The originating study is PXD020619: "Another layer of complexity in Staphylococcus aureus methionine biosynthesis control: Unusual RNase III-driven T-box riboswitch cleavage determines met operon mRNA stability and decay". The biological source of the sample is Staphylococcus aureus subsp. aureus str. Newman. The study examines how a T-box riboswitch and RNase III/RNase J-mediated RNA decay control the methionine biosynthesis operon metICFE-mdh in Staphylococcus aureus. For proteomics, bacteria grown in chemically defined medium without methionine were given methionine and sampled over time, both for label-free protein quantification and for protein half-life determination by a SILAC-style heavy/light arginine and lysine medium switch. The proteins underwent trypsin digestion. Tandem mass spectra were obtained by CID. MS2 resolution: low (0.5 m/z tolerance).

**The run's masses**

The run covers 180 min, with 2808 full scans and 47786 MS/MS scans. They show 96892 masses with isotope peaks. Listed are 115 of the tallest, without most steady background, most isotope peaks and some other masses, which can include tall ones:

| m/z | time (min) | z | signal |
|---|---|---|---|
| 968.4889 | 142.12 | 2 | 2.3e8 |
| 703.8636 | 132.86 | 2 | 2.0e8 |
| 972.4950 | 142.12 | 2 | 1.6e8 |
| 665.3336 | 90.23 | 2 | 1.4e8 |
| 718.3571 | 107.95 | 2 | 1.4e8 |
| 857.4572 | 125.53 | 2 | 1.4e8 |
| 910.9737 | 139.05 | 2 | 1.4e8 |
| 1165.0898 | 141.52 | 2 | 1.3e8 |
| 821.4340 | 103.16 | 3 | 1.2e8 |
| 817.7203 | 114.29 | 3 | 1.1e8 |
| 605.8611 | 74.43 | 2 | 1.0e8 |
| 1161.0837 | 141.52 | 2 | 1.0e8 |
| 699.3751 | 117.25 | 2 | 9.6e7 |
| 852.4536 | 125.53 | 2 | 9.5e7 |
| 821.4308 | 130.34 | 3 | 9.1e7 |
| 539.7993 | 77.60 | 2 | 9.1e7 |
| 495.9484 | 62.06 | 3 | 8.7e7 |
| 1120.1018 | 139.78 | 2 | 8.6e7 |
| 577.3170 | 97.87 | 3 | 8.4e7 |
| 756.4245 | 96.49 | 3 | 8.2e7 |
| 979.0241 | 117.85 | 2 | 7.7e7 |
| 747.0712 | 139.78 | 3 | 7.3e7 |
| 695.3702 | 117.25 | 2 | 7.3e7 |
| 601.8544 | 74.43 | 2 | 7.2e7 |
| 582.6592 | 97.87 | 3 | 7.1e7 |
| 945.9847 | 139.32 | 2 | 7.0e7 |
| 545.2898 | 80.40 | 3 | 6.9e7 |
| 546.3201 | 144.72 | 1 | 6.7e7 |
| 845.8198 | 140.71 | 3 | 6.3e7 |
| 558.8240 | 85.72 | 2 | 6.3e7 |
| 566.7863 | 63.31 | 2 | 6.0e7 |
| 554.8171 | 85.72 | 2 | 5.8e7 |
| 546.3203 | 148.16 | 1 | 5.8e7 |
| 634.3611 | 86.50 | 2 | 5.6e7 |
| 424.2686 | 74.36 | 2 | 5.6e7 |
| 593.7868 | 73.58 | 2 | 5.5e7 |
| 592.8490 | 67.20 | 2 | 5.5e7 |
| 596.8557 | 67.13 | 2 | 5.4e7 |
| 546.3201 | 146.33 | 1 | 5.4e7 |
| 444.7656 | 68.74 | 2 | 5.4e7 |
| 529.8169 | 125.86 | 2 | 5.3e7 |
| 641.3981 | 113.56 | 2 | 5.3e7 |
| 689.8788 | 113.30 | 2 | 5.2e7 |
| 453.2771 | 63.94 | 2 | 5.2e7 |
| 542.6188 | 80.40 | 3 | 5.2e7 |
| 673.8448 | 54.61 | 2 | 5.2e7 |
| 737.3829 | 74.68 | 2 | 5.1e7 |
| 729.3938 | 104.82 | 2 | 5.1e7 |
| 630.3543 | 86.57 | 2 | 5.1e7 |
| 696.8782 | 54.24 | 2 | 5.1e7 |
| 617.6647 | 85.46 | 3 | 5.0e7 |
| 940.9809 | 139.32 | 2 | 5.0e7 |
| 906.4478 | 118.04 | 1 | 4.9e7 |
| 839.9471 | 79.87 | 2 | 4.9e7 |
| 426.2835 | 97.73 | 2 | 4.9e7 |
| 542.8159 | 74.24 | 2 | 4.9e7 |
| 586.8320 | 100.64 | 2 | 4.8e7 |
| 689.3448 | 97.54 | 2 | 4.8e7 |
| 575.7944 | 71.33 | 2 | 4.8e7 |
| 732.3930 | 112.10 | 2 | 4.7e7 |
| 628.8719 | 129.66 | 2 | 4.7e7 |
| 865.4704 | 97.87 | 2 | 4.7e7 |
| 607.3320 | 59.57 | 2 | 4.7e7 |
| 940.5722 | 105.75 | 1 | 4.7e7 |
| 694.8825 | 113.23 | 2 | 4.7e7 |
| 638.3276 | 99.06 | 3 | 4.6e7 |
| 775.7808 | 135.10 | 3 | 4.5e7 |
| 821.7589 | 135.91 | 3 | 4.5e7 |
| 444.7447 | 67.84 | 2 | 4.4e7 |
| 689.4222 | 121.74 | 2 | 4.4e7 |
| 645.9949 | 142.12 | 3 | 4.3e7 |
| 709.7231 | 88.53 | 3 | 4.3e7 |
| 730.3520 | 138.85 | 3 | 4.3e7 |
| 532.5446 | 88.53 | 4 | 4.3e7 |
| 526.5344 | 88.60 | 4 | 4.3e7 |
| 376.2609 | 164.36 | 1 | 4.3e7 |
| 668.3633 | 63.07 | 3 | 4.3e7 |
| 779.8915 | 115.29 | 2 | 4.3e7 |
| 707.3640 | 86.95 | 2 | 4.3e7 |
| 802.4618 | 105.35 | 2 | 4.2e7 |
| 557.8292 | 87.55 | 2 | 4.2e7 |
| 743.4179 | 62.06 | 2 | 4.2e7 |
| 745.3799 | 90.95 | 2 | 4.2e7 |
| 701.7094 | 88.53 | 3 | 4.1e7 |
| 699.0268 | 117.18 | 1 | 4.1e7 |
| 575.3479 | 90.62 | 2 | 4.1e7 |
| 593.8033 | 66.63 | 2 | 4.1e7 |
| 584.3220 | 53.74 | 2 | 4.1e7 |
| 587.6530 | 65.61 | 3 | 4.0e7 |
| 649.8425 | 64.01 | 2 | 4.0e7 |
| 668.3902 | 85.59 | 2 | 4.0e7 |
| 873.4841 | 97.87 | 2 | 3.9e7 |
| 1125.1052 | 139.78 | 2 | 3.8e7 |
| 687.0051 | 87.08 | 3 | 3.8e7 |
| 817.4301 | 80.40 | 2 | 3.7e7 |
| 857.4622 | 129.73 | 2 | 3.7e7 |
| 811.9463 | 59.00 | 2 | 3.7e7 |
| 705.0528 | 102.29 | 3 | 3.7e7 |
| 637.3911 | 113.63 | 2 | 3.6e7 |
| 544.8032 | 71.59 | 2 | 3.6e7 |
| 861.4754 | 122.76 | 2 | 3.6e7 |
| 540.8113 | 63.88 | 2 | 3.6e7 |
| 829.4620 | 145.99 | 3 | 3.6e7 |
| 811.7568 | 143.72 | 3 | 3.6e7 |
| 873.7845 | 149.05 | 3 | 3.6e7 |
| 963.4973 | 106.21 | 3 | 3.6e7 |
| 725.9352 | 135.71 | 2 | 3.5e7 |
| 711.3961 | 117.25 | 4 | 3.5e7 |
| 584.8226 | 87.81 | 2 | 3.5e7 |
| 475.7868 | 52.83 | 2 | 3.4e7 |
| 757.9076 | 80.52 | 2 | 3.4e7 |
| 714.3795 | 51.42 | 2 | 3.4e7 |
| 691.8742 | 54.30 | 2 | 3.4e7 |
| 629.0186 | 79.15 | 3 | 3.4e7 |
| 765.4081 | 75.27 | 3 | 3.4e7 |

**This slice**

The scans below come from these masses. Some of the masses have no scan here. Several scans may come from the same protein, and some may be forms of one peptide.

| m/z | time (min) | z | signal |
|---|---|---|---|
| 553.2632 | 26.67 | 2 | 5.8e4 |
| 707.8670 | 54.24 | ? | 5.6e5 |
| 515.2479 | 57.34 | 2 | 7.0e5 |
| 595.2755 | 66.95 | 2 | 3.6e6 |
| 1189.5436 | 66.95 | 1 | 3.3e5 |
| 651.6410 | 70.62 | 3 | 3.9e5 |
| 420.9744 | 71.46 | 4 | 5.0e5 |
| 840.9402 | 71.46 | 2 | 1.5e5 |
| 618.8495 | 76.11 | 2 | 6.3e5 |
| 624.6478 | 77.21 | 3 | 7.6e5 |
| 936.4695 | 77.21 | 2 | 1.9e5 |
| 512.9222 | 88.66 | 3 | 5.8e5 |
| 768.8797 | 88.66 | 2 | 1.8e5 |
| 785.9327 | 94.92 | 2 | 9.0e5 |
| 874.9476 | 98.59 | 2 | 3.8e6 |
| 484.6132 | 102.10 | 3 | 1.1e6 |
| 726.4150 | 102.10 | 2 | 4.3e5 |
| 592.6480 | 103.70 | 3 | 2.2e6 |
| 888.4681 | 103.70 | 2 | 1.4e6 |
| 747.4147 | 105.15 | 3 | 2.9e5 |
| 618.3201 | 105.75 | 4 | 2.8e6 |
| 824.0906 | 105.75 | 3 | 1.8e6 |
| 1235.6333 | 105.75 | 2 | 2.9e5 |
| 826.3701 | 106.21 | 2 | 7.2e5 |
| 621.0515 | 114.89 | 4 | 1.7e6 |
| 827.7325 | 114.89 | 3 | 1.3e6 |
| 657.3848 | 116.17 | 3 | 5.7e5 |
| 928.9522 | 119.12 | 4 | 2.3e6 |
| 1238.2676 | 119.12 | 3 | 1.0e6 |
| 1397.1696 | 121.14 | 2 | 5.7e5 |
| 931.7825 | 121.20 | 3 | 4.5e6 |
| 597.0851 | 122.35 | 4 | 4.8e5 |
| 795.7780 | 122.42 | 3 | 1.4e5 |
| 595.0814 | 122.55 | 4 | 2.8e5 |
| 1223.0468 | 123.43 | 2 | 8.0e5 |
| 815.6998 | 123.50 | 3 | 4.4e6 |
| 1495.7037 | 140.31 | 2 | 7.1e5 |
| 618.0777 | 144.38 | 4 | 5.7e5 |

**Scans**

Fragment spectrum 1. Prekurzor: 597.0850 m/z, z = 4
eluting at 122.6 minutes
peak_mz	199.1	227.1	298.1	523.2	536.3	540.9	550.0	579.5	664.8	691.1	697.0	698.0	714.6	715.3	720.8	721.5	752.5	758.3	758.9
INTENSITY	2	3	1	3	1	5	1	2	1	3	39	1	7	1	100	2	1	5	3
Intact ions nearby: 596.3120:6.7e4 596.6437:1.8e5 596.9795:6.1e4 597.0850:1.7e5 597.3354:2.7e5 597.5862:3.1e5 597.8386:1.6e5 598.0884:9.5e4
What it could be:
#1 LLAPILVHTAEEVWSHTPHVK[Label:13C(6)15N(2)]: 90%
From: Isoleucine--tRNA ligase (ileS, A6QG93)
Peak assignments: 199.1: a2, 227.1: b2, 697.0: y18³⁺, 720.8: y19³⁺ or b7, 758.3: y20³⁺

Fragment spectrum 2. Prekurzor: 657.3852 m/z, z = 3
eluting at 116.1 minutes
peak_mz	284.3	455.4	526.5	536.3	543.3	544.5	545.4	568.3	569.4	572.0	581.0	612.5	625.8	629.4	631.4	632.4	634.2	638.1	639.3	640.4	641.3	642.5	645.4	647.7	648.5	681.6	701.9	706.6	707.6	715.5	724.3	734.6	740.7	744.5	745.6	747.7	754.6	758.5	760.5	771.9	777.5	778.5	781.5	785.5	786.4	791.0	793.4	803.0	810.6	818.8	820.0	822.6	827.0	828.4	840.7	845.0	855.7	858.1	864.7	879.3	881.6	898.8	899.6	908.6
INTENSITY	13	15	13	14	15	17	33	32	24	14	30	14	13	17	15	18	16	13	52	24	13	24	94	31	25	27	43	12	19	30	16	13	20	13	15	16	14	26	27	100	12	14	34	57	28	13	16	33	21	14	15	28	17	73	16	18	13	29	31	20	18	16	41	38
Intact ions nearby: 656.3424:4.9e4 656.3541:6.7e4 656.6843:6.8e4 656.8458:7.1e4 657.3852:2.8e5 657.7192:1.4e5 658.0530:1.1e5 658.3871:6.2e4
What it could be:
#1 GSGLILR[Label:13C(6)15N(4)]PDVAAEIIQATK[Label:13C(6)15N(2)]: 99%
From: Probable tRNA-dihydrouridine synthase (dus, P67716)
Peak assignments: 455.4: y4, 526.5: y10²⁺, 545.4: b11²⁺, 568.3: y5, 581.0: b12²⁺, 632.4: y12²⁺, 645.4: b13²⁺, 681.6: y6, 701.9: b14²⁺, 707.6: b7, 715.5: y13²⁺, 758.5: b15²⁺, 771.9: y14²⁺, 810.6: y7, 822.6: b16²⁺, 828.4: y15²⁺, 858.1: b17²⁺, 881.6: y8, 899.6: b18-H2O²⁺, 908.6: b18²⁺

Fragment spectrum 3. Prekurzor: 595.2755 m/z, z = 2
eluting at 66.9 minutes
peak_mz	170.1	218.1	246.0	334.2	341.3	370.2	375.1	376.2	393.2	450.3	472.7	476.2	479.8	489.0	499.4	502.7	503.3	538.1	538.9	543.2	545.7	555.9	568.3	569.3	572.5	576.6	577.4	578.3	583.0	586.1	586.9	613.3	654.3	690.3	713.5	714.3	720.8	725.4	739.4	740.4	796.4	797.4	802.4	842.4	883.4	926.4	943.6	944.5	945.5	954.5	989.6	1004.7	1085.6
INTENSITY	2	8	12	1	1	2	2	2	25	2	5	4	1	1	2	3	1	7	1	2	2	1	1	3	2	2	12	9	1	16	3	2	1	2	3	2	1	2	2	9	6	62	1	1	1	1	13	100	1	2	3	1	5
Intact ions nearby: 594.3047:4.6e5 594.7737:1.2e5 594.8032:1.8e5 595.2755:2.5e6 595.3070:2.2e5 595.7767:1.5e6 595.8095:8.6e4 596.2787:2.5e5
What it could be:
#1 NMFGYTGTYK[Label:13C(6)15N(2)]: 99%
From: Purine nucleoside phosphorylase DeoD-type (deoD, A0A0H3K9T7)
Peak assignments: 218.1: a2, 246.0: b2, 375.1: b3-H2O, 393.2: b3, 450.3: b4, 472.7: y8²⁺, 476.2: y4, 577.4: y5, 586.1: precursor-H2O²⁺, 613.3: b5, 714.3: b6, 740.4: y6, 797.4: y7, 944.5: y8, 945.5: y8+i

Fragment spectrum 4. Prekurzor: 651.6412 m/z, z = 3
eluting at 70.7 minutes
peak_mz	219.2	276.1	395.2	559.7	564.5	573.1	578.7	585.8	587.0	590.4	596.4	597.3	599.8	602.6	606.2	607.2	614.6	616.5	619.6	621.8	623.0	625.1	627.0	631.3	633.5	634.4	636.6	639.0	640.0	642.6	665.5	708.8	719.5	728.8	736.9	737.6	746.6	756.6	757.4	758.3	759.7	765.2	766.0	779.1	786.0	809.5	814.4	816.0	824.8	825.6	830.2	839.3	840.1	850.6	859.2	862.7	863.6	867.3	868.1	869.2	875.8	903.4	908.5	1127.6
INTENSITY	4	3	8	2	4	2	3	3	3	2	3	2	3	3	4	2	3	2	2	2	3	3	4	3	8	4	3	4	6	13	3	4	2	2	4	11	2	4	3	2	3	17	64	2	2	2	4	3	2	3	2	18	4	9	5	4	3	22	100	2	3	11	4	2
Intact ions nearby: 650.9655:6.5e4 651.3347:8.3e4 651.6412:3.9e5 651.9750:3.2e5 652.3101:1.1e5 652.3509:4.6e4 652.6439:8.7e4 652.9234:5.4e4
What it could be:
#1 FAGFGGSSDGQDYETIR[Label:13C(6)15N(4)]K[Label:13C(6)15N(2)]: 99%
From: ATP-dependent Clp protease ATP-binding subunit ClpC (clpC, Q99W78)
Peak assignments: 219.2: b2, 276.1: b3, 564.5: y9²⁺, 665.5: y11²⁺, 708.8: y12²⁺, 737.6: y13²⁺, 766.0: y14²⁺, 839.3: y15²⁺, 868.1: y16²⁺, 903.4: y17²⁺, 1127.6: y9

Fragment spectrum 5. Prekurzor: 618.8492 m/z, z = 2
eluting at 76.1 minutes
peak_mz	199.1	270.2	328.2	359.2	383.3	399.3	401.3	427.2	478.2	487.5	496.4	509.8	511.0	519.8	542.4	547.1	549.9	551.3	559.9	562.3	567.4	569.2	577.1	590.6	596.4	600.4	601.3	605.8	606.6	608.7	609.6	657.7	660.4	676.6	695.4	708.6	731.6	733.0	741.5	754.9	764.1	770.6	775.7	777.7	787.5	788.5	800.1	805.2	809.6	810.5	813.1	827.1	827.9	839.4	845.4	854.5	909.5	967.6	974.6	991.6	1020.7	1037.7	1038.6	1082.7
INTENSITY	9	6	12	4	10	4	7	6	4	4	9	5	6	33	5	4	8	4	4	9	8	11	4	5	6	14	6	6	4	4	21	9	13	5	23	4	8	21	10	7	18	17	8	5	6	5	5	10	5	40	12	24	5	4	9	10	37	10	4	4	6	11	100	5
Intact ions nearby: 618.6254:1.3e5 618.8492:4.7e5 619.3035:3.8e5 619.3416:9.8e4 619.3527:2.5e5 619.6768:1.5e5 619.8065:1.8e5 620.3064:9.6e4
What it could be:
#1 VVEVDQALLDK[Label:13C(6)15N(2)]: 99%
From: Isoleucine--tRNA ligase (ileS, A6QG93)
Peak assignments: 199.1: b2, 270.2: y2, 328.2: b3, 383.3: y3, 399.3: a4, 427.2: b4, 496.4: y4, 519.8: y9²⁺, 542.4: b5, 567.4: y5, 695.4: y6, 741.5: b7, 810.5: y7, 854.5: b8, 909.5: y8, 967.6: b9, 1020.7: y9-H2O, 1038.6: y9, 1082.7: b10

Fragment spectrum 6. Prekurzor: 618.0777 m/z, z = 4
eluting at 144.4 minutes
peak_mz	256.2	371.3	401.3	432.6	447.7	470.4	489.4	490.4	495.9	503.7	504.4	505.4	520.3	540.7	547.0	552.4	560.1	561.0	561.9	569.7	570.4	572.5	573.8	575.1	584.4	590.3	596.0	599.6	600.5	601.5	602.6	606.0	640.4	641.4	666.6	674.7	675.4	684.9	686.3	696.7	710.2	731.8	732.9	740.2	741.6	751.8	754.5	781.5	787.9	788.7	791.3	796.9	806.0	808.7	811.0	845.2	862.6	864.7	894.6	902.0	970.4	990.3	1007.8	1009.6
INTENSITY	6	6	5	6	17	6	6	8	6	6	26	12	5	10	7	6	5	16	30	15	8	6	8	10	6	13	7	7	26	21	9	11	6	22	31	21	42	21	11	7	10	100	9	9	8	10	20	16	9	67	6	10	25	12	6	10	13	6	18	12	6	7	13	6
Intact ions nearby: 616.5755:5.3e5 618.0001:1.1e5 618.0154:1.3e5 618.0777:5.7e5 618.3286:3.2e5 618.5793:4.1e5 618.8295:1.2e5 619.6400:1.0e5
What it could be:
#1 AHPDVFNILLQVLDDGHLTDTK[Label:13C(6)15N(2)]: 99%
From: ATP-dependent Clp protease ATP-binding subunit ClpC (clpC, Q99W78)
Peak assignments: 256.2: y2, 371.3: y3, 504.4: b9²⁺, 520.3: b5, 561.0: b10²⁺, 561.9: y10²⁺, 674.7: b12²⁺, 675.4: y12²⁺, 781.5: b7, 788.7: y14²⁺ or b14²⁺, 845.2: y15²⁺, 894.6: y8 or b8, 1007.8: b9, 1009.6: y9

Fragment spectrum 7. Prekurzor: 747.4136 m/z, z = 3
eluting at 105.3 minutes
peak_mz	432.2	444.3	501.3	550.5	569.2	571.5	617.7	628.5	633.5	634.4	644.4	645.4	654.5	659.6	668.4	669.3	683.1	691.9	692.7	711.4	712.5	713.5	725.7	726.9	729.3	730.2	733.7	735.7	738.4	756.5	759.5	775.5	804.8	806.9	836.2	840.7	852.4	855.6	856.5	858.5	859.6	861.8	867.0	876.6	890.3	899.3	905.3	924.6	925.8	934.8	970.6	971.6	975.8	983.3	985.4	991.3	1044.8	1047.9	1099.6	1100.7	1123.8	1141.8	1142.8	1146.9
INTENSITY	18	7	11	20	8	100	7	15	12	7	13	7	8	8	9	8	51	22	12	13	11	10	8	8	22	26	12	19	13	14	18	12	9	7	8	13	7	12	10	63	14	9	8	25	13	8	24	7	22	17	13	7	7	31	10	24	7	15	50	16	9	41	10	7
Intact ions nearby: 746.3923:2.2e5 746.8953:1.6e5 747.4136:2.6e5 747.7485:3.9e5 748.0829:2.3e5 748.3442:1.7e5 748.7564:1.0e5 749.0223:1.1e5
What it could be:
#1 RFQPVQVDEPSVVDTVAILK: 99%
From: ATP-dependent Clp protease ATP-binding subunit ClpC (clpC, Q99W78)
Peak assignments: 432.2: b3, 444.3: y4, 550.5: b9²⁺, 571.5: y11²⁺, 628.5: b5, 633.5: b11-H2O²⁺, 644.4: y6, 645.4: y6+i, 683.1: b12-H2O²⁺, 691.9: b12²⁺, 738.4: b6-H2O, 756.5: b6, 759.5: y7, 806.9: y15²⁺, 840.7: b15-H2O²⁺ or y8-H2O, 855.6: b7, 858.5: y8, 859.6: y8+i, 899.3: b16²⁺, 905.3: y17²⁺, 934.8: b17²⁺, 970.6: b8, 971.6: b8+i, 991.3: b18²⁺, 1044.8: y10, 1047.9: b19²⁺, 1099.6: b9, 1100.7: b9+i, 1141.8: y11, 1142.8: y11+i

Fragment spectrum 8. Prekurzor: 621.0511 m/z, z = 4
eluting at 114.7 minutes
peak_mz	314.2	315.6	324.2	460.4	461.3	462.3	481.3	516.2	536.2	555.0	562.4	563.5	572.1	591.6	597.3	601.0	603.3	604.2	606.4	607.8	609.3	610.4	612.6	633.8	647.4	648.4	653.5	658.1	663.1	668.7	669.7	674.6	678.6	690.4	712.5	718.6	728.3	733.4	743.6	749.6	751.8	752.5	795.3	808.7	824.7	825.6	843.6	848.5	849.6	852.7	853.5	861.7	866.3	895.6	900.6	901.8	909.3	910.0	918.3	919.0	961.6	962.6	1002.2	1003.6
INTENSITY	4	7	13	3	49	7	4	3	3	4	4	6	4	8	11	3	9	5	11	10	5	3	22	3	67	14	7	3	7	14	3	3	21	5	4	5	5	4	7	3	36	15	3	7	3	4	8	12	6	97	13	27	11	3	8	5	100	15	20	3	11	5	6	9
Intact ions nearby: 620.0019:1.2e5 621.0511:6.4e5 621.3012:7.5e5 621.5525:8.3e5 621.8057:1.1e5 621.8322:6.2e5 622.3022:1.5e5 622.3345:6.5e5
What it could be:
#1 ETVNHVADLFAEHGSNIWFER[Label:13C(6)15N(4)]: 99%
From: Isoleucine--tRNA ligase (ileS, A6QG93)
Peak assignments: 314.2: y2, 324.2: y4²⁺, 461.3: y3, 462.3: y3+i, 612.6: b17³⁺, 647.4: y4, 648.4: y4+i, 678.6: y11²⁺, 733.4: b7-H2O, 751.8: y12²⁺, 852.7: b16-H2O²⁺, 861.7: b16²⁺, 866.3: b8 or y14²⁺, 918.3: b17²⁺, 961.6: y7, 962.6: y7+i

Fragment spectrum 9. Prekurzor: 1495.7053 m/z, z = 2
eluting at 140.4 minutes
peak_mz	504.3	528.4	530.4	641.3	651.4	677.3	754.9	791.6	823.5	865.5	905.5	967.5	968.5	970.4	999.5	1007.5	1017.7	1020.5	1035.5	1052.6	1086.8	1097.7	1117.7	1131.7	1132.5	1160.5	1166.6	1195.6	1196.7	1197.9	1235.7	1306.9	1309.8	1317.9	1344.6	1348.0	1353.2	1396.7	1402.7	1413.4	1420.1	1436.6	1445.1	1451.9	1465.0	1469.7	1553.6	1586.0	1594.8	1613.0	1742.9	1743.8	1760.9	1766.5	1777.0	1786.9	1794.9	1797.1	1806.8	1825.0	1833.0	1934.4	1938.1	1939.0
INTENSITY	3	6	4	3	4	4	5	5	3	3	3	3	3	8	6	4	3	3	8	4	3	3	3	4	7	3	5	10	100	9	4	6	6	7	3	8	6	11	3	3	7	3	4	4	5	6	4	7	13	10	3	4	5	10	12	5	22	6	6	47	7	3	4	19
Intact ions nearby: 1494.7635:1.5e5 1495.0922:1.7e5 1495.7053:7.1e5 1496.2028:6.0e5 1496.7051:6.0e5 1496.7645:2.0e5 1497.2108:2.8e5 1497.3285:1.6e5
What it could be:
#1 FMLGNINDFNPDTDSIPESELLEVDR[Label:13C(6)15N(4)]: 90%
From: Isoleucine--tRNA ligase (ileS, A6QG93)
Peak assignments: 528.4: y4, 641.3: y5, 865.5: y7-H2O, 905.5: b8, 970.4: y8 or y17²⁺, 1035.5: b9-NH3, 1052.6: b9, 1166.6: b10, 1196.7: y10, 1235.7: a11, 1309.8: y11, 1348.0: y24-H2O²⁺, 1396.7: y12, 1594.8: b14, 1613.0: y14, 1777.0: b16-H2O, 1794.9: b16, 1825.0: y16, 1939.0: y17

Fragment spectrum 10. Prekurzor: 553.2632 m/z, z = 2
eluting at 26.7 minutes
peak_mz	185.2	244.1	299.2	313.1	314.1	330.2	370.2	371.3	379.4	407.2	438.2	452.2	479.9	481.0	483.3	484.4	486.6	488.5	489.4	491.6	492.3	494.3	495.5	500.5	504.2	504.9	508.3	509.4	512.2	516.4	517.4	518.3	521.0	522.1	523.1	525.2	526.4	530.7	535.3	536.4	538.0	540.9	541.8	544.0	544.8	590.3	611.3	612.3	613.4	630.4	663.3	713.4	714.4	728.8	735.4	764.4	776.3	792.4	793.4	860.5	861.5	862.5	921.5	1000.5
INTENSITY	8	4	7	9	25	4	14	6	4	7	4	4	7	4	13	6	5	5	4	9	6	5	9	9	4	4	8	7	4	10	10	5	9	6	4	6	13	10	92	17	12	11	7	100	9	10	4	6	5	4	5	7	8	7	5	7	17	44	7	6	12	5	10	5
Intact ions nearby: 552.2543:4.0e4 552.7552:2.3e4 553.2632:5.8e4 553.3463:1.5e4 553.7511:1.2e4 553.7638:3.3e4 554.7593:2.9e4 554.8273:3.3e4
What it could be:
#1 YR[Label:13C(6)15N(4)]GEFEER[Label:13C(6)15N(4)]: 98%
From: ATP-dependent Clp protease ATP-binding subunit ClpC (clpC, Q99W78) (or a close relative)
Peak assignments: 185.2: y1, 313.1: b2-NH3, 314.1: y2, 330.2: b2, 370.2: b3-NH3, 516.4: b4, 544.0: precursor-H2O²⁺, 590.3: y4, 663.3: b5, 764.4: a6, 776.3: y6, 792.4: b6, 793.4: b6+i, 921.5: b7

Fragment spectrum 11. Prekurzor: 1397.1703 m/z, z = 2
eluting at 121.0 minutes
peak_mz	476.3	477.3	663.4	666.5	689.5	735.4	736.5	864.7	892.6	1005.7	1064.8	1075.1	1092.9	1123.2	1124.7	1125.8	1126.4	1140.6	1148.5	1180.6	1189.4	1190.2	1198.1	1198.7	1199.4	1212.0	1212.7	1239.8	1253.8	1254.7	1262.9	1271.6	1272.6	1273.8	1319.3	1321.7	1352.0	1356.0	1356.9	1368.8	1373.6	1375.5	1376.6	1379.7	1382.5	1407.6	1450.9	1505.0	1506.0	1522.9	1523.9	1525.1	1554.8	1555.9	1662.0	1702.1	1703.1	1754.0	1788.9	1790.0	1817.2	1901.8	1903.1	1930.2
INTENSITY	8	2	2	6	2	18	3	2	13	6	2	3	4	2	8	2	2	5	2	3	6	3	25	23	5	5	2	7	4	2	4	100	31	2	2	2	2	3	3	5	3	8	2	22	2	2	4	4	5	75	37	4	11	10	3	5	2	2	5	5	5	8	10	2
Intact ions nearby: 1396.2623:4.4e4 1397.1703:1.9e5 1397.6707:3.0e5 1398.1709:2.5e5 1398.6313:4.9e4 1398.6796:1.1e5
What it could be:
#1 GVLETR[Label:13C(6)15N(4)]PELSFPADMYLEGSDQYR[Label:13C(6)15N(4)]: 99%
From: Isoleucine--tRNA ligase (ileS, A6QG93)
Peak assignments: 476.3: y3, 477.3: y3+i, 666.5: b6, 735.4: y6, 736.5: y6+i, 864.7: a8, 892.6: b8, 1005.7: b9, 1140.6: y9, 1198.1: y20²⁺, 1239.8: b11, 1262.9: y21²⁺, 1271.6: y10, 1272.6: y10+i, 1505.0: b14-H2O, 1506.0: b14-NH3, 1522.9: b14, 1523.9: b14+i, 1554.8: y13, 1555.9: y13+i

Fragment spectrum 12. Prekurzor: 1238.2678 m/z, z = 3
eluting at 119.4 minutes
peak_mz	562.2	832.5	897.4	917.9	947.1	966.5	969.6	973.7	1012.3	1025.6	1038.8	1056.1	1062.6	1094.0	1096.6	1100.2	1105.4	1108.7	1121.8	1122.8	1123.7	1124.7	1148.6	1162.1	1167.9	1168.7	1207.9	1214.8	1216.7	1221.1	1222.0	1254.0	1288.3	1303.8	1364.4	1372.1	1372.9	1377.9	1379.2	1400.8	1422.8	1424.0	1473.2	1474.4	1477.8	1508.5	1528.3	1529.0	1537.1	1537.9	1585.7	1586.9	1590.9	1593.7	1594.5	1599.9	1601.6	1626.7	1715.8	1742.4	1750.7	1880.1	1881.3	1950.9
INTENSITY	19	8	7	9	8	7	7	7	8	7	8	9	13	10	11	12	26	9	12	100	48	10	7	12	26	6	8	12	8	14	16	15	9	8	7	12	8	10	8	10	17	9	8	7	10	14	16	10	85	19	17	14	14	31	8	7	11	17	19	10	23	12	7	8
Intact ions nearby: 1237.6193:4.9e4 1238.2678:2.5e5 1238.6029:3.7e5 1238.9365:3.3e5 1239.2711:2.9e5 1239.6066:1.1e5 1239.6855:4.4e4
What it could be:
#1 NVADQIGATTHVGNVLSSDTFYNADPTFNDAWK[Label:13C(6)15N(2)]K[Label:13C(6)15N(2)]: 90%
From: Purine nucleoside phosphorylase DeoD-type (deoD, A0A0H3K9T7)
Peak assignments: 562.2: y9²⁺, 1025.6: y8, 1105.4: y30³⁺, 1108.7: b11, 1122.8: y9, 1123.7: y9+i, 1207.9: b12, 1254.0: y22²⁺, 1372.1: y24²⁺, 1422.8: y12, 1424.0: y12+i, 1477.8: b15, 1508.5: y27²⁺, 1537.1: y28²⁺, 1585.7: y13, 1590.9: b16, 1593.7: y29²⁺, 1750.7: y32²⁺, 1880.1: b19, 1881.3: b19+i

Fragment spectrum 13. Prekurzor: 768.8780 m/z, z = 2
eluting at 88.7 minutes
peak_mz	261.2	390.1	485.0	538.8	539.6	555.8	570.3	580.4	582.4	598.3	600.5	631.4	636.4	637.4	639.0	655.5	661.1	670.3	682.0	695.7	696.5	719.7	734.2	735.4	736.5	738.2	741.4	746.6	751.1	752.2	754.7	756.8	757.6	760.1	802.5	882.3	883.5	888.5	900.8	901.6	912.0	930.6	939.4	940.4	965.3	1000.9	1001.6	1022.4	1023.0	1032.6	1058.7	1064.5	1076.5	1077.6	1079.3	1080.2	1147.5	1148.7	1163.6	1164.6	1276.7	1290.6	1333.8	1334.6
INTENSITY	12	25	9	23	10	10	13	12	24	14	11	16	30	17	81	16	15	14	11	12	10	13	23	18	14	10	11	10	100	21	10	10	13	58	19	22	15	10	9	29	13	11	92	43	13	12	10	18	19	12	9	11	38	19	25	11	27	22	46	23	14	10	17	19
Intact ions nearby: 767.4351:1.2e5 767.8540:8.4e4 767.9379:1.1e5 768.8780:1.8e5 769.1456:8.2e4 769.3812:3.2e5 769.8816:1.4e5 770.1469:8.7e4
What it could be:
#1 FLLSHGFVMDGEGK: 99%
From: Isoleucine--tRNA ligase (ileS, A6QG93)
Peak assignments: 261.2: b2, 390.1: y4, 538.8: y10²⁺, 570.3: a5, 580.4: b5-H2O, 582.4: y11²⁺, 598.3: b5, 636.4: y6, 639.0: y12²⁺, 655.5: b6, 760.1: precursor-H2O²⁺, 802.5: b7, 901.6: b8, 939.4: y9, 940.4: y9+i, 1032.6: b9, 1076.5: y10, 1077.6: y10+i, 1147.5: b10, 1148.7: b10+i, 1163.6: y11, 1164.6: y11+i, 1276.7: y12, 1333.8: b12

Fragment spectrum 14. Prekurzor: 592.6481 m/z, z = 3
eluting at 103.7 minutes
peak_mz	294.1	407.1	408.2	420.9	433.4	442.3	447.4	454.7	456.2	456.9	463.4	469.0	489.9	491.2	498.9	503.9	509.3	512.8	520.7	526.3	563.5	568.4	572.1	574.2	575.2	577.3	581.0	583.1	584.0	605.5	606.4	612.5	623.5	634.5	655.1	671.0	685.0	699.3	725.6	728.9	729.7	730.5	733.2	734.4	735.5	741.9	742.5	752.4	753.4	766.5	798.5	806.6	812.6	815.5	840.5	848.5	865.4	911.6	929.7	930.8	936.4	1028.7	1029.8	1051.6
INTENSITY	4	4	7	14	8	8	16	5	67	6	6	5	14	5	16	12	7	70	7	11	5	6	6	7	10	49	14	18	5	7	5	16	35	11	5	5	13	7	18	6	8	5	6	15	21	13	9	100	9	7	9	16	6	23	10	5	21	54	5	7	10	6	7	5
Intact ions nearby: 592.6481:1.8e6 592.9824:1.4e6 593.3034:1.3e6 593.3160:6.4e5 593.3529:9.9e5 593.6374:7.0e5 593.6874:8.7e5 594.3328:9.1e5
What it could be:
#1 VRQDILDAIENTNFK: 99%
From: Isoleucine--tRNA ligase (ileS, A6QG93)
Peak assignments: 408.2: y3, 420.9: b7²⁺, 433.4: y7²⁺, 447.4: b8-H2O²⁺, 456.2: b8²⁺, 469.0: y8²⁺, 503.9: b9-H2O²⁺, 509.3: y4, 512.8: b9²⁺, 526.3: y9²⁺, 577.3: b10²⁺, 583.1: y10²⁺, 612.5: b5, 623.5: y5, 634.5: b11²⁺, 685.0: b12²⁺, 725.6: b6, 734.4: y6-H2O, 735.5: y6-NH3, 741.9: b13²⁺, 752.4: y6, 753.4: y6+i, 806.6: b14-H2O²⁺, 815.5: b14²⁺, 840.5: b7, 865.4: y7, 911.6: b8, 936.4: y8, 1051.6: y9

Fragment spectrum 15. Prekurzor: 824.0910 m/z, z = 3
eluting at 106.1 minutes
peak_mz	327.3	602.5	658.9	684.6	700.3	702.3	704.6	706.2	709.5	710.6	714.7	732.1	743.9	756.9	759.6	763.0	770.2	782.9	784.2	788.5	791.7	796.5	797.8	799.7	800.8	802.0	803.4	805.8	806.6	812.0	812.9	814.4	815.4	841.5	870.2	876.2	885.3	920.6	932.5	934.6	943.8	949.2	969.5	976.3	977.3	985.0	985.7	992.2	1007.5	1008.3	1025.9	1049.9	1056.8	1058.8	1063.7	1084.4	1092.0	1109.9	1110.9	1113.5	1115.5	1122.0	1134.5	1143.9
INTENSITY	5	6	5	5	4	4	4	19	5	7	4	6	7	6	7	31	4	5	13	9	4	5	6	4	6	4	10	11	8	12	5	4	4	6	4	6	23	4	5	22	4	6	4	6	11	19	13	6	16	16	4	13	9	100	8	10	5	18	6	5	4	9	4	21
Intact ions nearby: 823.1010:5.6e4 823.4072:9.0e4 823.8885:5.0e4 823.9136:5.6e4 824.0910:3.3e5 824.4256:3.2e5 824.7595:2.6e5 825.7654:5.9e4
What it could be:
#1 ALGIFTVSDHILRDEATTPEER: 99%
From: Purine nucleoside phosphorylase DeoD-type (deoD, A0A0H3K9T7)
Peak assignments: 658.9: y11²⁺, 706.2: y18³⁺ or y12-H2O²⁺, 763.0: y20³⁺, 784.2: y13²⁺, 803.4: y7, 841.5: y14²⁺, 885.3: y15²⁺, 920.6: b17²⁺, 932.5: y8, 934.6: y16²⁺, 985.0: y17²⁺, 1058.8: y18²⁺, 1084.4: b20²⁺, 1143.9: y20²⁺

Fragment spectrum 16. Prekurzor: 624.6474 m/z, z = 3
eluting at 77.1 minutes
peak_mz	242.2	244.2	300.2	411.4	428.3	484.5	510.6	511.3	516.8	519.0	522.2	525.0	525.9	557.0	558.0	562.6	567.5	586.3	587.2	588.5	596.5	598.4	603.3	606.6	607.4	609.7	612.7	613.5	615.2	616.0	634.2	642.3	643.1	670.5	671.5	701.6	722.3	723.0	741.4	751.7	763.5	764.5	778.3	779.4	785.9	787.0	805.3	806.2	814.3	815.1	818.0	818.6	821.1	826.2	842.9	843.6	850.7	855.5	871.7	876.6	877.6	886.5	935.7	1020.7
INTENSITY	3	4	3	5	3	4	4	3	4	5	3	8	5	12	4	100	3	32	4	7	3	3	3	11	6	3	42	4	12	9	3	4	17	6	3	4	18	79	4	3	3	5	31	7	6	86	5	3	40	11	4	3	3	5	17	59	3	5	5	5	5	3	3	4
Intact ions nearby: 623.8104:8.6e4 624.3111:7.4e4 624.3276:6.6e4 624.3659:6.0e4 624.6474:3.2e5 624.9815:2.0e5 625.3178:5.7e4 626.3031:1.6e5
What it could be:
#1 GELQC[Carbamidomethyl]IGATTLDEYR[Label:13C(6)15N(4)]K[Label:13C(6)15N(2)]: 99%
From: ATP-dependent Clp protease ATP-binding subunit ClpC (clpC, Q99W78)
Peak assignments: 300.2: b3, 428.3: b4, 562.6: y14³⁺, 586.3: y10²⁺, 643.1: y11²⁺, 723.0: y12²⁺, 787.0: y13²⁺, 843.6: y14²⁺

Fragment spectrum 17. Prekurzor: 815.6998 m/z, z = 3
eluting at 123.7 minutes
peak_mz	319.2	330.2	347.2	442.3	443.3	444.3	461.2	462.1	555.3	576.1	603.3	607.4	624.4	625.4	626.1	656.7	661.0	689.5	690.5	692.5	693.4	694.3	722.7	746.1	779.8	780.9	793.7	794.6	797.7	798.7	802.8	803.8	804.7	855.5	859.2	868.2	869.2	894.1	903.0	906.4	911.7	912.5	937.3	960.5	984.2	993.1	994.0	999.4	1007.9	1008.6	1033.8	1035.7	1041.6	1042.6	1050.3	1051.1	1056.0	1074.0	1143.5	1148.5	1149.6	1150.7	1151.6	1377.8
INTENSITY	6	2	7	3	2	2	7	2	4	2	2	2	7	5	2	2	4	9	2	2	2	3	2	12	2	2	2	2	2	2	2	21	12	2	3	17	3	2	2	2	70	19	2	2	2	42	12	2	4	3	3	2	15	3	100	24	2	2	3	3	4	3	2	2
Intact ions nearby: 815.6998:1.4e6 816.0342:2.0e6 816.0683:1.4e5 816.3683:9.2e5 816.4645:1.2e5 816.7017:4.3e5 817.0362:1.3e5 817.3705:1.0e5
What it could be:
#1 C[Carbamidomethyl]WNYSEDLGAVDELTHLC[Carbamidomethyl]PR[Label:13C(6)15N(4)]: 99%
From: Isoleucine--tRNA ligase (ileS, A6QG93)
Peak assignments: 319.2: a2, 347.2: b2, 442.3: y3, 444.3: b3-NH3, 461.2: b3, 462.1: b3+i, 555.3: y4, 607.4: b4-NH3, 624.4: b4, 661.0: y11²⁺, 689.5: y12²⁺, 694.3: b5-NH3, 746.1: y13²⁺, 803.8: y14²⁺, 868.2: y15²⁺, 911.7: y16²⁺, 984.2: y17-H2O²⁺, 993.1: y17²⁺, 1050.3: y18²⁺, 1377.8: y12

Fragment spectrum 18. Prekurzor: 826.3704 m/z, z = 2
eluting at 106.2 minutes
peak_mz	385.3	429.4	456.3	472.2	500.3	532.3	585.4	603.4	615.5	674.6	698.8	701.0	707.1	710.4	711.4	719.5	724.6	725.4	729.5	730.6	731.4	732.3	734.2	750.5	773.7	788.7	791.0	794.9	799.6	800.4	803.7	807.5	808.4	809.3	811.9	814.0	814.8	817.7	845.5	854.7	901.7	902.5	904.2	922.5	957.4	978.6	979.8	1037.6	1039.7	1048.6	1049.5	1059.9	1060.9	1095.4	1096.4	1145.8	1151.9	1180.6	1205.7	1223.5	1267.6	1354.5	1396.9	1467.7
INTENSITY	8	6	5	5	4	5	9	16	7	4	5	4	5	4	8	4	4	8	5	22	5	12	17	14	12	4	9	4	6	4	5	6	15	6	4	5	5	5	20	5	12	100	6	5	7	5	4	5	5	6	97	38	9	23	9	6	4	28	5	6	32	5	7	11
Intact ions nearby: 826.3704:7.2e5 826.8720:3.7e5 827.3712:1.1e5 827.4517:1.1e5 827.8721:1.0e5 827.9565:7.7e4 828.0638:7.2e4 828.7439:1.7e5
What it could be:
#1 ALAESMFGDDDAMIR[Label:13C(6)15N(4)]: 99%
From: ATP-dependent Clp protease ATP-binding subunit ClpC (clpC, Q99W78)
Peak assignments: 385.3: b4, 429.4: y3, 472.2: b5, 500.3: y4, 585.4: b6-H2O, 603.4: b6, 615.5: y5, 725.4: y13-H2O²⁺, 730.6: y6, 732.3: b7-H2O, 750.5: b7, 791.0: y14²⁺, 807.5: b8, 845.5: y7, 902.5: y8, 922.5: b9, 1037.6: b10, 1049.5: y9, 1180.6: y10, 1205.7: b12-H2O, 1223.5: b12, 1267.6: y11, 1354.5: b13, 1467.7: y13 or b14

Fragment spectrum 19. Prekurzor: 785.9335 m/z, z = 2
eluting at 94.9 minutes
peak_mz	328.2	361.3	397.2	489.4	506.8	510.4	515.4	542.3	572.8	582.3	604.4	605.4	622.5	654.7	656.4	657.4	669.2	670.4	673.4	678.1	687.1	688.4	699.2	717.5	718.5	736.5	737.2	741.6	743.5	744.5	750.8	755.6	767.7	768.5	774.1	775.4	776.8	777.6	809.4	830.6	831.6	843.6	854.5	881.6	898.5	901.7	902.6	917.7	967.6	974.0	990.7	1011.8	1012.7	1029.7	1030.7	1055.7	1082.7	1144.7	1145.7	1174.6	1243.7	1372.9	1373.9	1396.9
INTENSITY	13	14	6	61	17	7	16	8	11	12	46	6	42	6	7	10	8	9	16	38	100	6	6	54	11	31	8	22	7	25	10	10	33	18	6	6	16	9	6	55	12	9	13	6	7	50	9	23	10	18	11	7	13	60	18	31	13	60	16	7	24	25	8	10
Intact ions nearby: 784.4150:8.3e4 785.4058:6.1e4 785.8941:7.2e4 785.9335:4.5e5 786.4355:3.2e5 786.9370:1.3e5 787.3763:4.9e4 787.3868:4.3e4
Compared with scan 5, the neutral mass is about 334.17 Da heavier. Shared peaks include that scan's b3, b5, b7, b8, b9 and b10. Shifted by that mass: that scan's y2 to 604.4 (y4 here), y3 to 717.5 (y5 here), y4 to 830.6 (y6 here), y5 to 901.7 (y7 here), y6 to 1029.7 (y8 here).
What it could be:
#1 VVEVDQALLDKWR: 99%
From: Isoleucine--tRNA ligase (ileS, A6QG93)
Peak assignments: 328.2: b3, 361.3: y2, 489.4: y3, 515.4: y8²⁺, 542.3: b5, 604.4: y4, 605.4: y4+i, 622.5: y10²⁺, 670.4: b6, 678.1: y11-H2O²⁺, 687.1: y11²⁺, 699.2: b12²⁺, 717.5: y5, 718.5: y5+i, 736.5: y12²⁺, 741.6: b7, 776.8: precursor-H2O²⁺, 830.6: y6, 831.6: y6+i, 854.5: b8, 901.7: y7, 902.6: y7+i, 967.6: b9, 1012.7: y8-NH3, 1029.7: y8, 1030.7: y8+i, 1082.7: b10, 1144.7: y9, 1145.7: y9+i, 1243.7: y10, 1372.9: y11, 1373.9: y11+i, 1396.9: b12

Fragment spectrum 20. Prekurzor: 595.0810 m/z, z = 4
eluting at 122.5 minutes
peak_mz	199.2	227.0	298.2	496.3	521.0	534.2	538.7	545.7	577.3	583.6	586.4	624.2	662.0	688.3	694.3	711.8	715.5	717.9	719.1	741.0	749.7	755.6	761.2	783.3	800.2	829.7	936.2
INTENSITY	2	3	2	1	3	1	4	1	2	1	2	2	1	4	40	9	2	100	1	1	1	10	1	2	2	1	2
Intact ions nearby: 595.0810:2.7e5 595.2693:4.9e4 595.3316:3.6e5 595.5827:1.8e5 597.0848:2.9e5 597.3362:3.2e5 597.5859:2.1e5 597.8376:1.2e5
What it could be:
#1 LLAPILVHTAEEVWSHTPHVK: 99%
From: Isoleucine--tRNA ligase (ileS, A6QG93)
Peak assignments: 199.2: a2, 227.0: b2, 694.3: b13²⁺ or y18³⁺, 711.8: y19-H2O³⁺ or b19³⁺, 717.9: y19³⁺, 755.6: y20³⁺

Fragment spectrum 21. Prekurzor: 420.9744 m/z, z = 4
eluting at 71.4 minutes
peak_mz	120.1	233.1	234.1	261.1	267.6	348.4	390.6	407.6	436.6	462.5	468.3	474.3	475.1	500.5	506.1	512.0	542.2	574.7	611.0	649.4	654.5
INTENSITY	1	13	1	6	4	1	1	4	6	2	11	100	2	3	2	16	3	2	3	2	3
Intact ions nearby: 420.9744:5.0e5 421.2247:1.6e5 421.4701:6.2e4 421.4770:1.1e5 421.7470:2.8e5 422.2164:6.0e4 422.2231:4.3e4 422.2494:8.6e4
Compared with scan 13, this peptide measures about 144.13 Da heavier. Recurring here: that scan's b2. Moved by the same mass, divided by the ion's charge: that scan's y10²⁺ to 611.0 (y11²⁺ here), y11²⁺ to 654.5 (y12²⁺ here).
What it could be:
#1 FLLSHGFVMDGEGK[Label:13C(6)15N(2)]K[Label:13C(6)15N(2)]: 99%
From: Isoleucine--tRNA ligase (ileS, A6QG93)
Peak assignments: 233.1: a2, 261.1: b2, 267.6: y5²⁺, 468.3: y13-H2O³⁺, 474.3: y13³⁺, 512.0: y14³⁺, 542.2: y10²⁺, 611.0: y11²⁺, 654.5: y12²⁺

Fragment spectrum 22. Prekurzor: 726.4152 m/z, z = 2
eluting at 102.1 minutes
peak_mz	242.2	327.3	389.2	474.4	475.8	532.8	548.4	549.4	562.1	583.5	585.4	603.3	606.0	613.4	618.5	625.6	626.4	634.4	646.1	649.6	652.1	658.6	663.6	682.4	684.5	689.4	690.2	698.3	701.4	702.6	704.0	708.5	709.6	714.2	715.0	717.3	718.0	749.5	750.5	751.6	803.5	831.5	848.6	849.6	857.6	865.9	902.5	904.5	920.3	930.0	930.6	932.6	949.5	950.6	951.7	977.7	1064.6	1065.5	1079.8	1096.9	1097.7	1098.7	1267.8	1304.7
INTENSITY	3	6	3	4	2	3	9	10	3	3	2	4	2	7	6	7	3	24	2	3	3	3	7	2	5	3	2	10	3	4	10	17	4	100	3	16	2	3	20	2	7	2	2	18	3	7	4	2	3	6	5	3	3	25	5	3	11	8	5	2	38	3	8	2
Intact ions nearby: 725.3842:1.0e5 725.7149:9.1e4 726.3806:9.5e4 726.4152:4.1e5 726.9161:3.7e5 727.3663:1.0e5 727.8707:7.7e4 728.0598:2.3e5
What it could be:
#1 ALGIFTVSDHILR[Label:13C(6)15N(4)]: 99%
From: Purine nucleoside phosphorylase DeoD-type (deoD, A0A0H3K9T7)
Peak assignments: 242.2: b3, 327.3: a4, 474.4: a5, 548.4: y4, 549.4: y9²⁺, 585.4: b6-H2O, 606.0: y10²⁺, 634.4: y11²⁺ or b12²⁺, 663.6: y5, 684.5: b7-H2O, 702.6: b7, 717.3: precursor-H2O²⁺, 750.5: y6, 751.6: y6+i, 831.5: y7-H2O, 849.6: y7, 904.5: b9, 932.6: y8-H2O, 950.6: y8, 951.7: y8+i, 1079.8: y9-H2O, 1097.7: y9, 1098.7: y9+i

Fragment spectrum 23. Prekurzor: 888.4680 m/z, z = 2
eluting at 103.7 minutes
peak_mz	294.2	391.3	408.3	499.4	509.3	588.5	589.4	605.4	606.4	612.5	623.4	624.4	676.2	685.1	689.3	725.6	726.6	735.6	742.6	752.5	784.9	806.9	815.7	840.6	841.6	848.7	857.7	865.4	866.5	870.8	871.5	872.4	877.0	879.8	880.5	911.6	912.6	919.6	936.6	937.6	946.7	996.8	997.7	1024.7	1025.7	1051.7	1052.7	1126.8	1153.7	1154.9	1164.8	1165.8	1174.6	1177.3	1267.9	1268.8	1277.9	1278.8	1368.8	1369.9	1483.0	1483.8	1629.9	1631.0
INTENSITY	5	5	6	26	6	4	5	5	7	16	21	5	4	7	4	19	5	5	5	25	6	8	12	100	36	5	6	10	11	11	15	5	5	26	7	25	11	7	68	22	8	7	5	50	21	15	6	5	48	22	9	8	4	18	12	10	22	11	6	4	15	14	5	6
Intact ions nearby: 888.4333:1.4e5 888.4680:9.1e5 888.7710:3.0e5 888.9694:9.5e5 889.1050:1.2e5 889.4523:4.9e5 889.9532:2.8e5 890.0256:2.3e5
The same neutral mass as scan 14, in a different charge state and at about the same time. The peaks in common include scan 14's b14²⁺, y3, y4, y5, y6, y7, y8 and y9.
What it could be:
#1 VRQDILDAIENTNFK: 99%
From: Isoleucine--tRNA ligase (ileS, A6QG93)
Peak assignments: 294.2: y2, 391.3: y3-NH3, 408.3: y3, 499.4: b4, 509.3: y4, 605.4: y5-H2O, 606.4: y5-NH3, 612.5: b5, 623.4: y5, 624.4: y5+i, 685.1: b12²⁺, 725.6: b6, 726.6: b6+i, 735.6: y6-NH3, 752.5: y6, 815.7: b14²⁺, 840.6: b7, 841.6: b7+i, 865.4: y7, 879.8: precursor-H2O²⁺, 911.6: b8, 912.6: b8+i, 919.6: y8-NH3, 936.6: y8, 937.6: y8+i, 996.8: a9, 1024.7: b9, 1025.7: b9+i, 1051.7: y9, 1052.7: y9+i, 1153.7: b10, 1154.9: b10+i, 1164.8: y10, 1267.9: b11, 1268.8: b11+i, 1277.9: y11, 1278.8: y11+i, 1368.8: b12, 1369.9: b12+i, 1483.0: b13, 1483.8: b13+i, 1629.9: b14, 1631.0: b14+i

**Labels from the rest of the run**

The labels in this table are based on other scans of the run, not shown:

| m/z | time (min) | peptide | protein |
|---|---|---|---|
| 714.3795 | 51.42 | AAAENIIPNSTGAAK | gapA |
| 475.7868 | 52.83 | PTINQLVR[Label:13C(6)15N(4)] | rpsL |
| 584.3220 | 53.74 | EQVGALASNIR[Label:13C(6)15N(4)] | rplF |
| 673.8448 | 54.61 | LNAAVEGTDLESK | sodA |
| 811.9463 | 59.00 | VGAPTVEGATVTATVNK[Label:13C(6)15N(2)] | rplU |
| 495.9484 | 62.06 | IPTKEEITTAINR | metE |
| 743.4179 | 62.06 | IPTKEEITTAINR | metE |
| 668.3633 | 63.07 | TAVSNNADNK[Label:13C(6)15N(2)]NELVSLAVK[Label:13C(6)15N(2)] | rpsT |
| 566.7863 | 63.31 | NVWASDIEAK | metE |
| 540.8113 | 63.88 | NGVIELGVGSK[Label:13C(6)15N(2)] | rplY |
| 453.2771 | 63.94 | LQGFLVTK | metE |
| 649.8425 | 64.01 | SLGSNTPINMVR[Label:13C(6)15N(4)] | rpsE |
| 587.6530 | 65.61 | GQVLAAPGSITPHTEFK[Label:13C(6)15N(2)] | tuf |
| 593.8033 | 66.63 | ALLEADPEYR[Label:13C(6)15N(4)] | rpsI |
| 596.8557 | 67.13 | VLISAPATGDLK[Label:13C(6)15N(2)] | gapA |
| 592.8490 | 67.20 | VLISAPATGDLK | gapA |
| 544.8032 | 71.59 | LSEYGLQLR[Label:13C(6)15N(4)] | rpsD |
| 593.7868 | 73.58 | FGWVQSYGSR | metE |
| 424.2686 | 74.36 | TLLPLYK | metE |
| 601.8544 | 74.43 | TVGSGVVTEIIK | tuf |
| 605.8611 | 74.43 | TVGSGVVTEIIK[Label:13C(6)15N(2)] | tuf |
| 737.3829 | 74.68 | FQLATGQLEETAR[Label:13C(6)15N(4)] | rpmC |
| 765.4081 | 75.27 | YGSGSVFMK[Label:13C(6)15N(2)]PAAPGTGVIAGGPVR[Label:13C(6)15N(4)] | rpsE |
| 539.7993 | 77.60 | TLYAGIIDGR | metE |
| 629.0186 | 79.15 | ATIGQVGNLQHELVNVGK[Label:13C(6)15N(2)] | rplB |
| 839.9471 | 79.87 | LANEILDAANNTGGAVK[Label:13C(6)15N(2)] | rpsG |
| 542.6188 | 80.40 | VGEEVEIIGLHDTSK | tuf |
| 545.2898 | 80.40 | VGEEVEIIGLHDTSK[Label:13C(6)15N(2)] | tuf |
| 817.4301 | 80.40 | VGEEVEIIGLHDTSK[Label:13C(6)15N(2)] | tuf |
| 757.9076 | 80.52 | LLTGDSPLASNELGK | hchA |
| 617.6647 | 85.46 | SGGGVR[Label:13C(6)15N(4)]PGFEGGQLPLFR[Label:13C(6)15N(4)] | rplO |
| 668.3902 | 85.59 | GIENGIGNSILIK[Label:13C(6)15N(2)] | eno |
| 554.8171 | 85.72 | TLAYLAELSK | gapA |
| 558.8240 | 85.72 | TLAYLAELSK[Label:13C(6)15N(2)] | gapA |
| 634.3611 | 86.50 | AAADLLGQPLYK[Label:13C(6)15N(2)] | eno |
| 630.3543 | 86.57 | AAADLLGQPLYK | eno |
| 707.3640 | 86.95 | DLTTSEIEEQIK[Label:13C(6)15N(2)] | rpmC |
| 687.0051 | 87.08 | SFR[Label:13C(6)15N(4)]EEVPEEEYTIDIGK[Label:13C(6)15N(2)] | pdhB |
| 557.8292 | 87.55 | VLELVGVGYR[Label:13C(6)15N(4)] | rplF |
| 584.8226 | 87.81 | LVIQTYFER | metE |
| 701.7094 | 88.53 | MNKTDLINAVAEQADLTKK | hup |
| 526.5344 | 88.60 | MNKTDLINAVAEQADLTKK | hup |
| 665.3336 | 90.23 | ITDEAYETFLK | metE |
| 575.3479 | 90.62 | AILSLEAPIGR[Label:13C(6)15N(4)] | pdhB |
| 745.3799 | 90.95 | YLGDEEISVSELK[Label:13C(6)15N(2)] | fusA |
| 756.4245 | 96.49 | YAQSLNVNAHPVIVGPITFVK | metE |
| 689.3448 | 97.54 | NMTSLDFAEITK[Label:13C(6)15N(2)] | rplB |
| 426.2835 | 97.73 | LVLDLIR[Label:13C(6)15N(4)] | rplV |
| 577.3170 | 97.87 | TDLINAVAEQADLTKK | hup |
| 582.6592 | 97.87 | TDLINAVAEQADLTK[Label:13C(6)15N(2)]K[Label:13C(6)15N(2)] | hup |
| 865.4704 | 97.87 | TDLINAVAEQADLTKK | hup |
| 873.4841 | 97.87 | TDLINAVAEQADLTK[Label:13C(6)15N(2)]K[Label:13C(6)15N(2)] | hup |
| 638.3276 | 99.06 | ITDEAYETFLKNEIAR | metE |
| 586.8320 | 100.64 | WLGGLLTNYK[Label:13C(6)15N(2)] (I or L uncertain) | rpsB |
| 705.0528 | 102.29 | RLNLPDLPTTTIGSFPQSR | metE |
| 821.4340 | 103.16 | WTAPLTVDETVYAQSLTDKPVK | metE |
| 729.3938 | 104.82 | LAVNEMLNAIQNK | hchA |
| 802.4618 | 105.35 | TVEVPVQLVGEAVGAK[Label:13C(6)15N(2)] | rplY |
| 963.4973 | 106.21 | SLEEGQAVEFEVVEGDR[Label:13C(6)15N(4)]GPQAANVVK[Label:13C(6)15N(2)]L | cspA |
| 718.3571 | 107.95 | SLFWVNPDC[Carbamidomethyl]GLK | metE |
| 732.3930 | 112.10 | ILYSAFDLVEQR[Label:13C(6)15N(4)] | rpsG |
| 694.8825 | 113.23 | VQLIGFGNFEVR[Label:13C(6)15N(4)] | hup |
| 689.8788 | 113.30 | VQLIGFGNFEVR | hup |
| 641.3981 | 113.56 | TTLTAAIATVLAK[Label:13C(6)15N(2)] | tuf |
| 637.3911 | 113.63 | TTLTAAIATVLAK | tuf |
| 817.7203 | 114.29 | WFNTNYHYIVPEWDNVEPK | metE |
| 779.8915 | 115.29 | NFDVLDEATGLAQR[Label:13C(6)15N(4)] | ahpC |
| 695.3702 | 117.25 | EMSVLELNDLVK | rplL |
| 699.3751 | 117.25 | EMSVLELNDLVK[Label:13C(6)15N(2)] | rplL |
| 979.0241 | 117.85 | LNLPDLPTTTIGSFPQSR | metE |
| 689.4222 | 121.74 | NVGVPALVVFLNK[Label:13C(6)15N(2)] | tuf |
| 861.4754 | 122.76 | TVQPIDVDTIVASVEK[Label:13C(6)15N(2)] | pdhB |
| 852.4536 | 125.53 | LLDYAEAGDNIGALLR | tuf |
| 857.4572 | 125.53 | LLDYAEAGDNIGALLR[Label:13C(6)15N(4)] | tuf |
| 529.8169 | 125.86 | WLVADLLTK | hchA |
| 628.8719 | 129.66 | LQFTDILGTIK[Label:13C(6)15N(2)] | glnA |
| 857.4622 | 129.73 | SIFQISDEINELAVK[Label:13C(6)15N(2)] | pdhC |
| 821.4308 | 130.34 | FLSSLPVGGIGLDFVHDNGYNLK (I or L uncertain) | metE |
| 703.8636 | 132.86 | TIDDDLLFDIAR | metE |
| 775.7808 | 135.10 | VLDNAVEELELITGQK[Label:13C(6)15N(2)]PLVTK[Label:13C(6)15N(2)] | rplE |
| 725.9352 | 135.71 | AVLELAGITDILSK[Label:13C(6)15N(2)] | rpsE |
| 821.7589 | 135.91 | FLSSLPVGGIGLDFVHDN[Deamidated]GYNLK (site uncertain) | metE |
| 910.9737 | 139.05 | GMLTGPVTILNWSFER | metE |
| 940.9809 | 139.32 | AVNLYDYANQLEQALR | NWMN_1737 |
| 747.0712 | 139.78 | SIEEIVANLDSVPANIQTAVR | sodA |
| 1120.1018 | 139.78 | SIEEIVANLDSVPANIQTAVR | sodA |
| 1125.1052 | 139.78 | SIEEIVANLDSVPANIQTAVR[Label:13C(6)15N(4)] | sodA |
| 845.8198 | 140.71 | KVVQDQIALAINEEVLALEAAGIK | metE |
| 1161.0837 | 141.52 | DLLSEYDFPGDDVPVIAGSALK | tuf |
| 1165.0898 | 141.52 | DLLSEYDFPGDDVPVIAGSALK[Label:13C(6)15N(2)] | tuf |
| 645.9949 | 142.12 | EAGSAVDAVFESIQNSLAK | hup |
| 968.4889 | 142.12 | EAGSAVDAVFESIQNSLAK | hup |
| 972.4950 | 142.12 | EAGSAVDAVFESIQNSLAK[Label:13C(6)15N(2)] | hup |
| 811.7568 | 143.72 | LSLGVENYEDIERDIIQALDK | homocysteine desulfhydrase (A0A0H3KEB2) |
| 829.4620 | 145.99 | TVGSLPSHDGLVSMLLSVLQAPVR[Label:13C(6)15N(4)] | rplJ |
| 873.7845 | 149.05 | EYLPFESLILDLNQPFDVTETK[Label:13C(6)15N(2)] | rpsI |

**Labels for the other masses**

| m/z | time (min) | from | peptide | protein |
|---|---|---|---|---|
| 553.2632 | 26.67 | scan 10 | YR[Label:13C(6)15N(4)]GEFEER[Label:13C(6)15N(4)] | clpC (or a close relative) |
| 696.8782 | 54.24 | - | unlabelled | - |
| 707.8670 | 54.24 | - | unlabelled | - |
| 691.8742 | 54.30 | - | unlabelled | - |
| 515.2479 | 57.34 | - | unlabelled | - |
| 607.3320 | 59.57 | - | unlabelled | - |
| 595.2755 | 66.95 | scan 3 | NMFGYTGTYK[Label:13C(6)15N(2)] | deoD |
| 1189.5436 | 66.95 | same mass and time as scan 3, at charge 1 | NMFGYTGTYK[Label:13C(6)15N(2)] | deoD |
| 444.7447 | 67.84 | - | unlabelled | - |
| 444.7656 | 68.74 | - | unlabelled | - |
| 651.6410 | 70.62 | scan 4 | FAGFGGSSDGQDYETIR[Label:13C(6)15N(4)]K[Label:13C(6)15N(2)] | clpC |
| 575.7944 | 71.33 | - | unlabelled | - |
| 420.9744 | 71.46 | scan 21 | FLLSHGFVMDGEGK[Label:13C(6)15N(2)]K[Label:13C(6)15N(2)] | ileS |
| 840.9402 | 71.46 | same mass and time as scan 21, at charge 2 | FLLSHGFVMDGEGK[Label:13C(6)15N(2)]K[Label:13C(6)15N(2)] | ileS |
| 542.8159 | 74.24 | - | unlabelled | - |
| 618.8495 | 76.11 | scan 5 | VVEVDQALLDK[Label:13C(6)15N(2)] | ileS |
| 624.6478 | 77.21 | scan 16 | GELQC[Carbamidomethyl]IGATTLDEYR[Label:13C(6)15N(4)]K[Label:13C(6)15N(2)] | clpC |
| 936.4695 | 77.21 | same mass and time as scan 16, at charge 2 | GELQC[Carbamidomethyl]IGATTLDEYR[Label:13C(6)15N(4)]K[Label:13C(6)15N(2)] | clpC |
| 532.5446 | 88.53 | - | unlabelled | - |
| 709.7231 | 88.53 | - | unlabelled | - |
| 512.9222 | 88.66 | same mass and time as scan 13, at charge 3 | FLLSHGFVMDGEGK | ileS |
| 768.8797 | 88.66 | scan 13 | FLLSHGFVMDGEGK | ileS |
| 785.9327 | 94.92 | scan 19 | VVEVDQALLDKWR | ileS |
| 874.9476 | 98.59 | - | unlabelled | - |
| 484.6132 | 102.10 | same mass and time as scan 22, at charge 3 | ALGIFTVSDHILR[Label:13C(6)15N(4)] | deoD |
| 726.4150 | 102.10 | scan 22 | ALGIFTVSDHILR[Label:13C(6)15N(4)] | deoD |
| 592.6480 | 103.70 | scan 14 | VRQDILDAIENTNFK | ileS |
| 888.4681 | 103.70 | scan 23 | VRQDILDAIENTNFK | ileS |
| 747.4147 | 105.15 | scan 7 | RFQPVQVDEPSVVDTVAILK | clpC |
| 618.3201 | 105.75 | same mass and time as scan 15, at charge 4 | ALGIFTVSDHILRDEATTPEER | deoD |
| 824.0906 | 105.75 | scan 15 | ALGIFTVSDHILRDEATTPEER | deoD |
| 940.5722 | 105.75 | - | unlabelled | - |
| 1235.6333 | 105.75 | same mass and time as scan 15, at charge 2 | ALGIFTVSDHILRDEATTPEER | deoD |
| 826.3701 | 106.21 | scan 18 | ALAESMFGDDDAMIR[Label:13C(6)15N(4)] | clpC |
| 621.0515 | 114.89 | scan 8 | ETVNHVADLFAEHGSNIWFER[Label:13C(6)15N(4)] | ileS |
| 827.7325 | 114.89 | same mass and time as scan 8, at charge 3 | ETVNHVADLFAEHGSNIWFER[Label:13C(6)15N(4)] | ileS |
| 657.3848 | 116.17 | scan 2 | GSGLILR[Label:13C(6)15N(4)]PDVAAEIIQATK[Label:13C(6)15N(2)] | dus |
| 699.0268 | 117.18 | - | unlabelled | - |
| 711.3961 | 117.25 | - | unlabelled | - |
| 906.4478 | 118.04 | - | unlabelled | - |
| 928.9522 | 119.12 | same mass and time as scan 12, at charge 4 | NVADQIGATTHVGNVLSSDTFYNADPTFNDAWK[Label:13C(6)15N(2)]K[Label:13C(6)15N(2)] | deoD |
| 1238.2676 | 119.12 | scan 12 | NVADQIGATTHVGNVLSSDTFYNADPTFNDAWK[Label:13C(6)15N(2)]K[Label:13C(6)15N(2)] | deoD |
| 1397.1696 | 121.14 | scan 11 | GVLETR[Label:13C(6)15N(4)]PELSFPADMYLEGSDQYR[Label:13C(6)15N(4)] | ileS |
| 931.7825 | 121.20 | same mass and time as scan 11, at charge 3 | GVLETR[Label:13C(6)15N(4)]PELSFPADMYLEGSDQYR[Label:13C(6)15N(4)] | ileS |
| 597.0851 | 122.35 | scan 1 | LLAPILVHTAEEVWSHTPHVK[Label:13C(6)15N(2)] | ileS |
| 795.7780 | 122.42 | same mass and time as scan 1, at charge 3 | LLAPILVHTAEEVWSHTPHVK[Label:13C(6)15N(2)] | ileS |
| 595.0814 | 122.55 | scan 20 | LLAPILVHTAEEVWSHTPHVK | ileS |
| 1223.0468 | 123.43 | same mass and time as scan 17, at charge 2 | C[Carbamidomethyl]WNYSEDLGAVDELTHLC[Carbamidomethyl]PR[Label:13C(6)15N(4)] | ileS |
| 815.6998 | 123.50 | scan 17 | C[Carbamidomethyl]WNYSEDLGAVDELTHLC[Carbamidomethyl]PR[Label:13C(6)15N(4)] | ileS |
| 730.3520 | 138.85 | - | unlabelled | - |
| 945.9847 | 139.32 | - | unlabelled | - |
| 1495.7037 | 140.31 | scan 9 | FMLGNINDFNPDTDSIPESELLEVDR[Label:13C(6)15N(4)] | ileS |
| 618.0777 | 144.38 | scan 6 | AHPDVFNILLQVLDDGHLTDTK[Label:13C(6)15N(2)] | clpC |
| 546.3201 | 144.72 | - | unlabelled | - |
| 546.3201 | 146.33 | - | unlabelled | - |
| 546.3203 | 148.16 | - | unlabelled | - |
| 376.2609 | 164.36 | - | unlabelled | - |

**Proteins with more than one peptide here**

- Scans 1, 5, 8, 9, 11, 13, 14, 17, 19, 20, 21 and 23: 10 peptides of Isoleucine--tRNA ligase (ileS, A6QG93). These scans cover residues 419-433, 478-498, 537-560, 581-595, 654-679, 755-775, 787-799 and 889-908 of its 917 residues.
- Scans 3, 12, 15 and 22: 4 peptides of Purine nucleoside phosphorylase DeoD-type (deoD, A0A0H3K9T7). These scans cover residues 47-56, 142-175 and 199-220 of its 236 residues.
- Scans 4, 6, 7, 10, 16 and 18: 6 peptides of ATP-dependent Clp protease ATP-binding subunit ClpC (clpC, Q99W78). These scans cover residues 253-260, 307-322, 333-352, 557-571, 622-643 and 670-687 of its 818 residues. 1 of the peptides could also come from a close relative.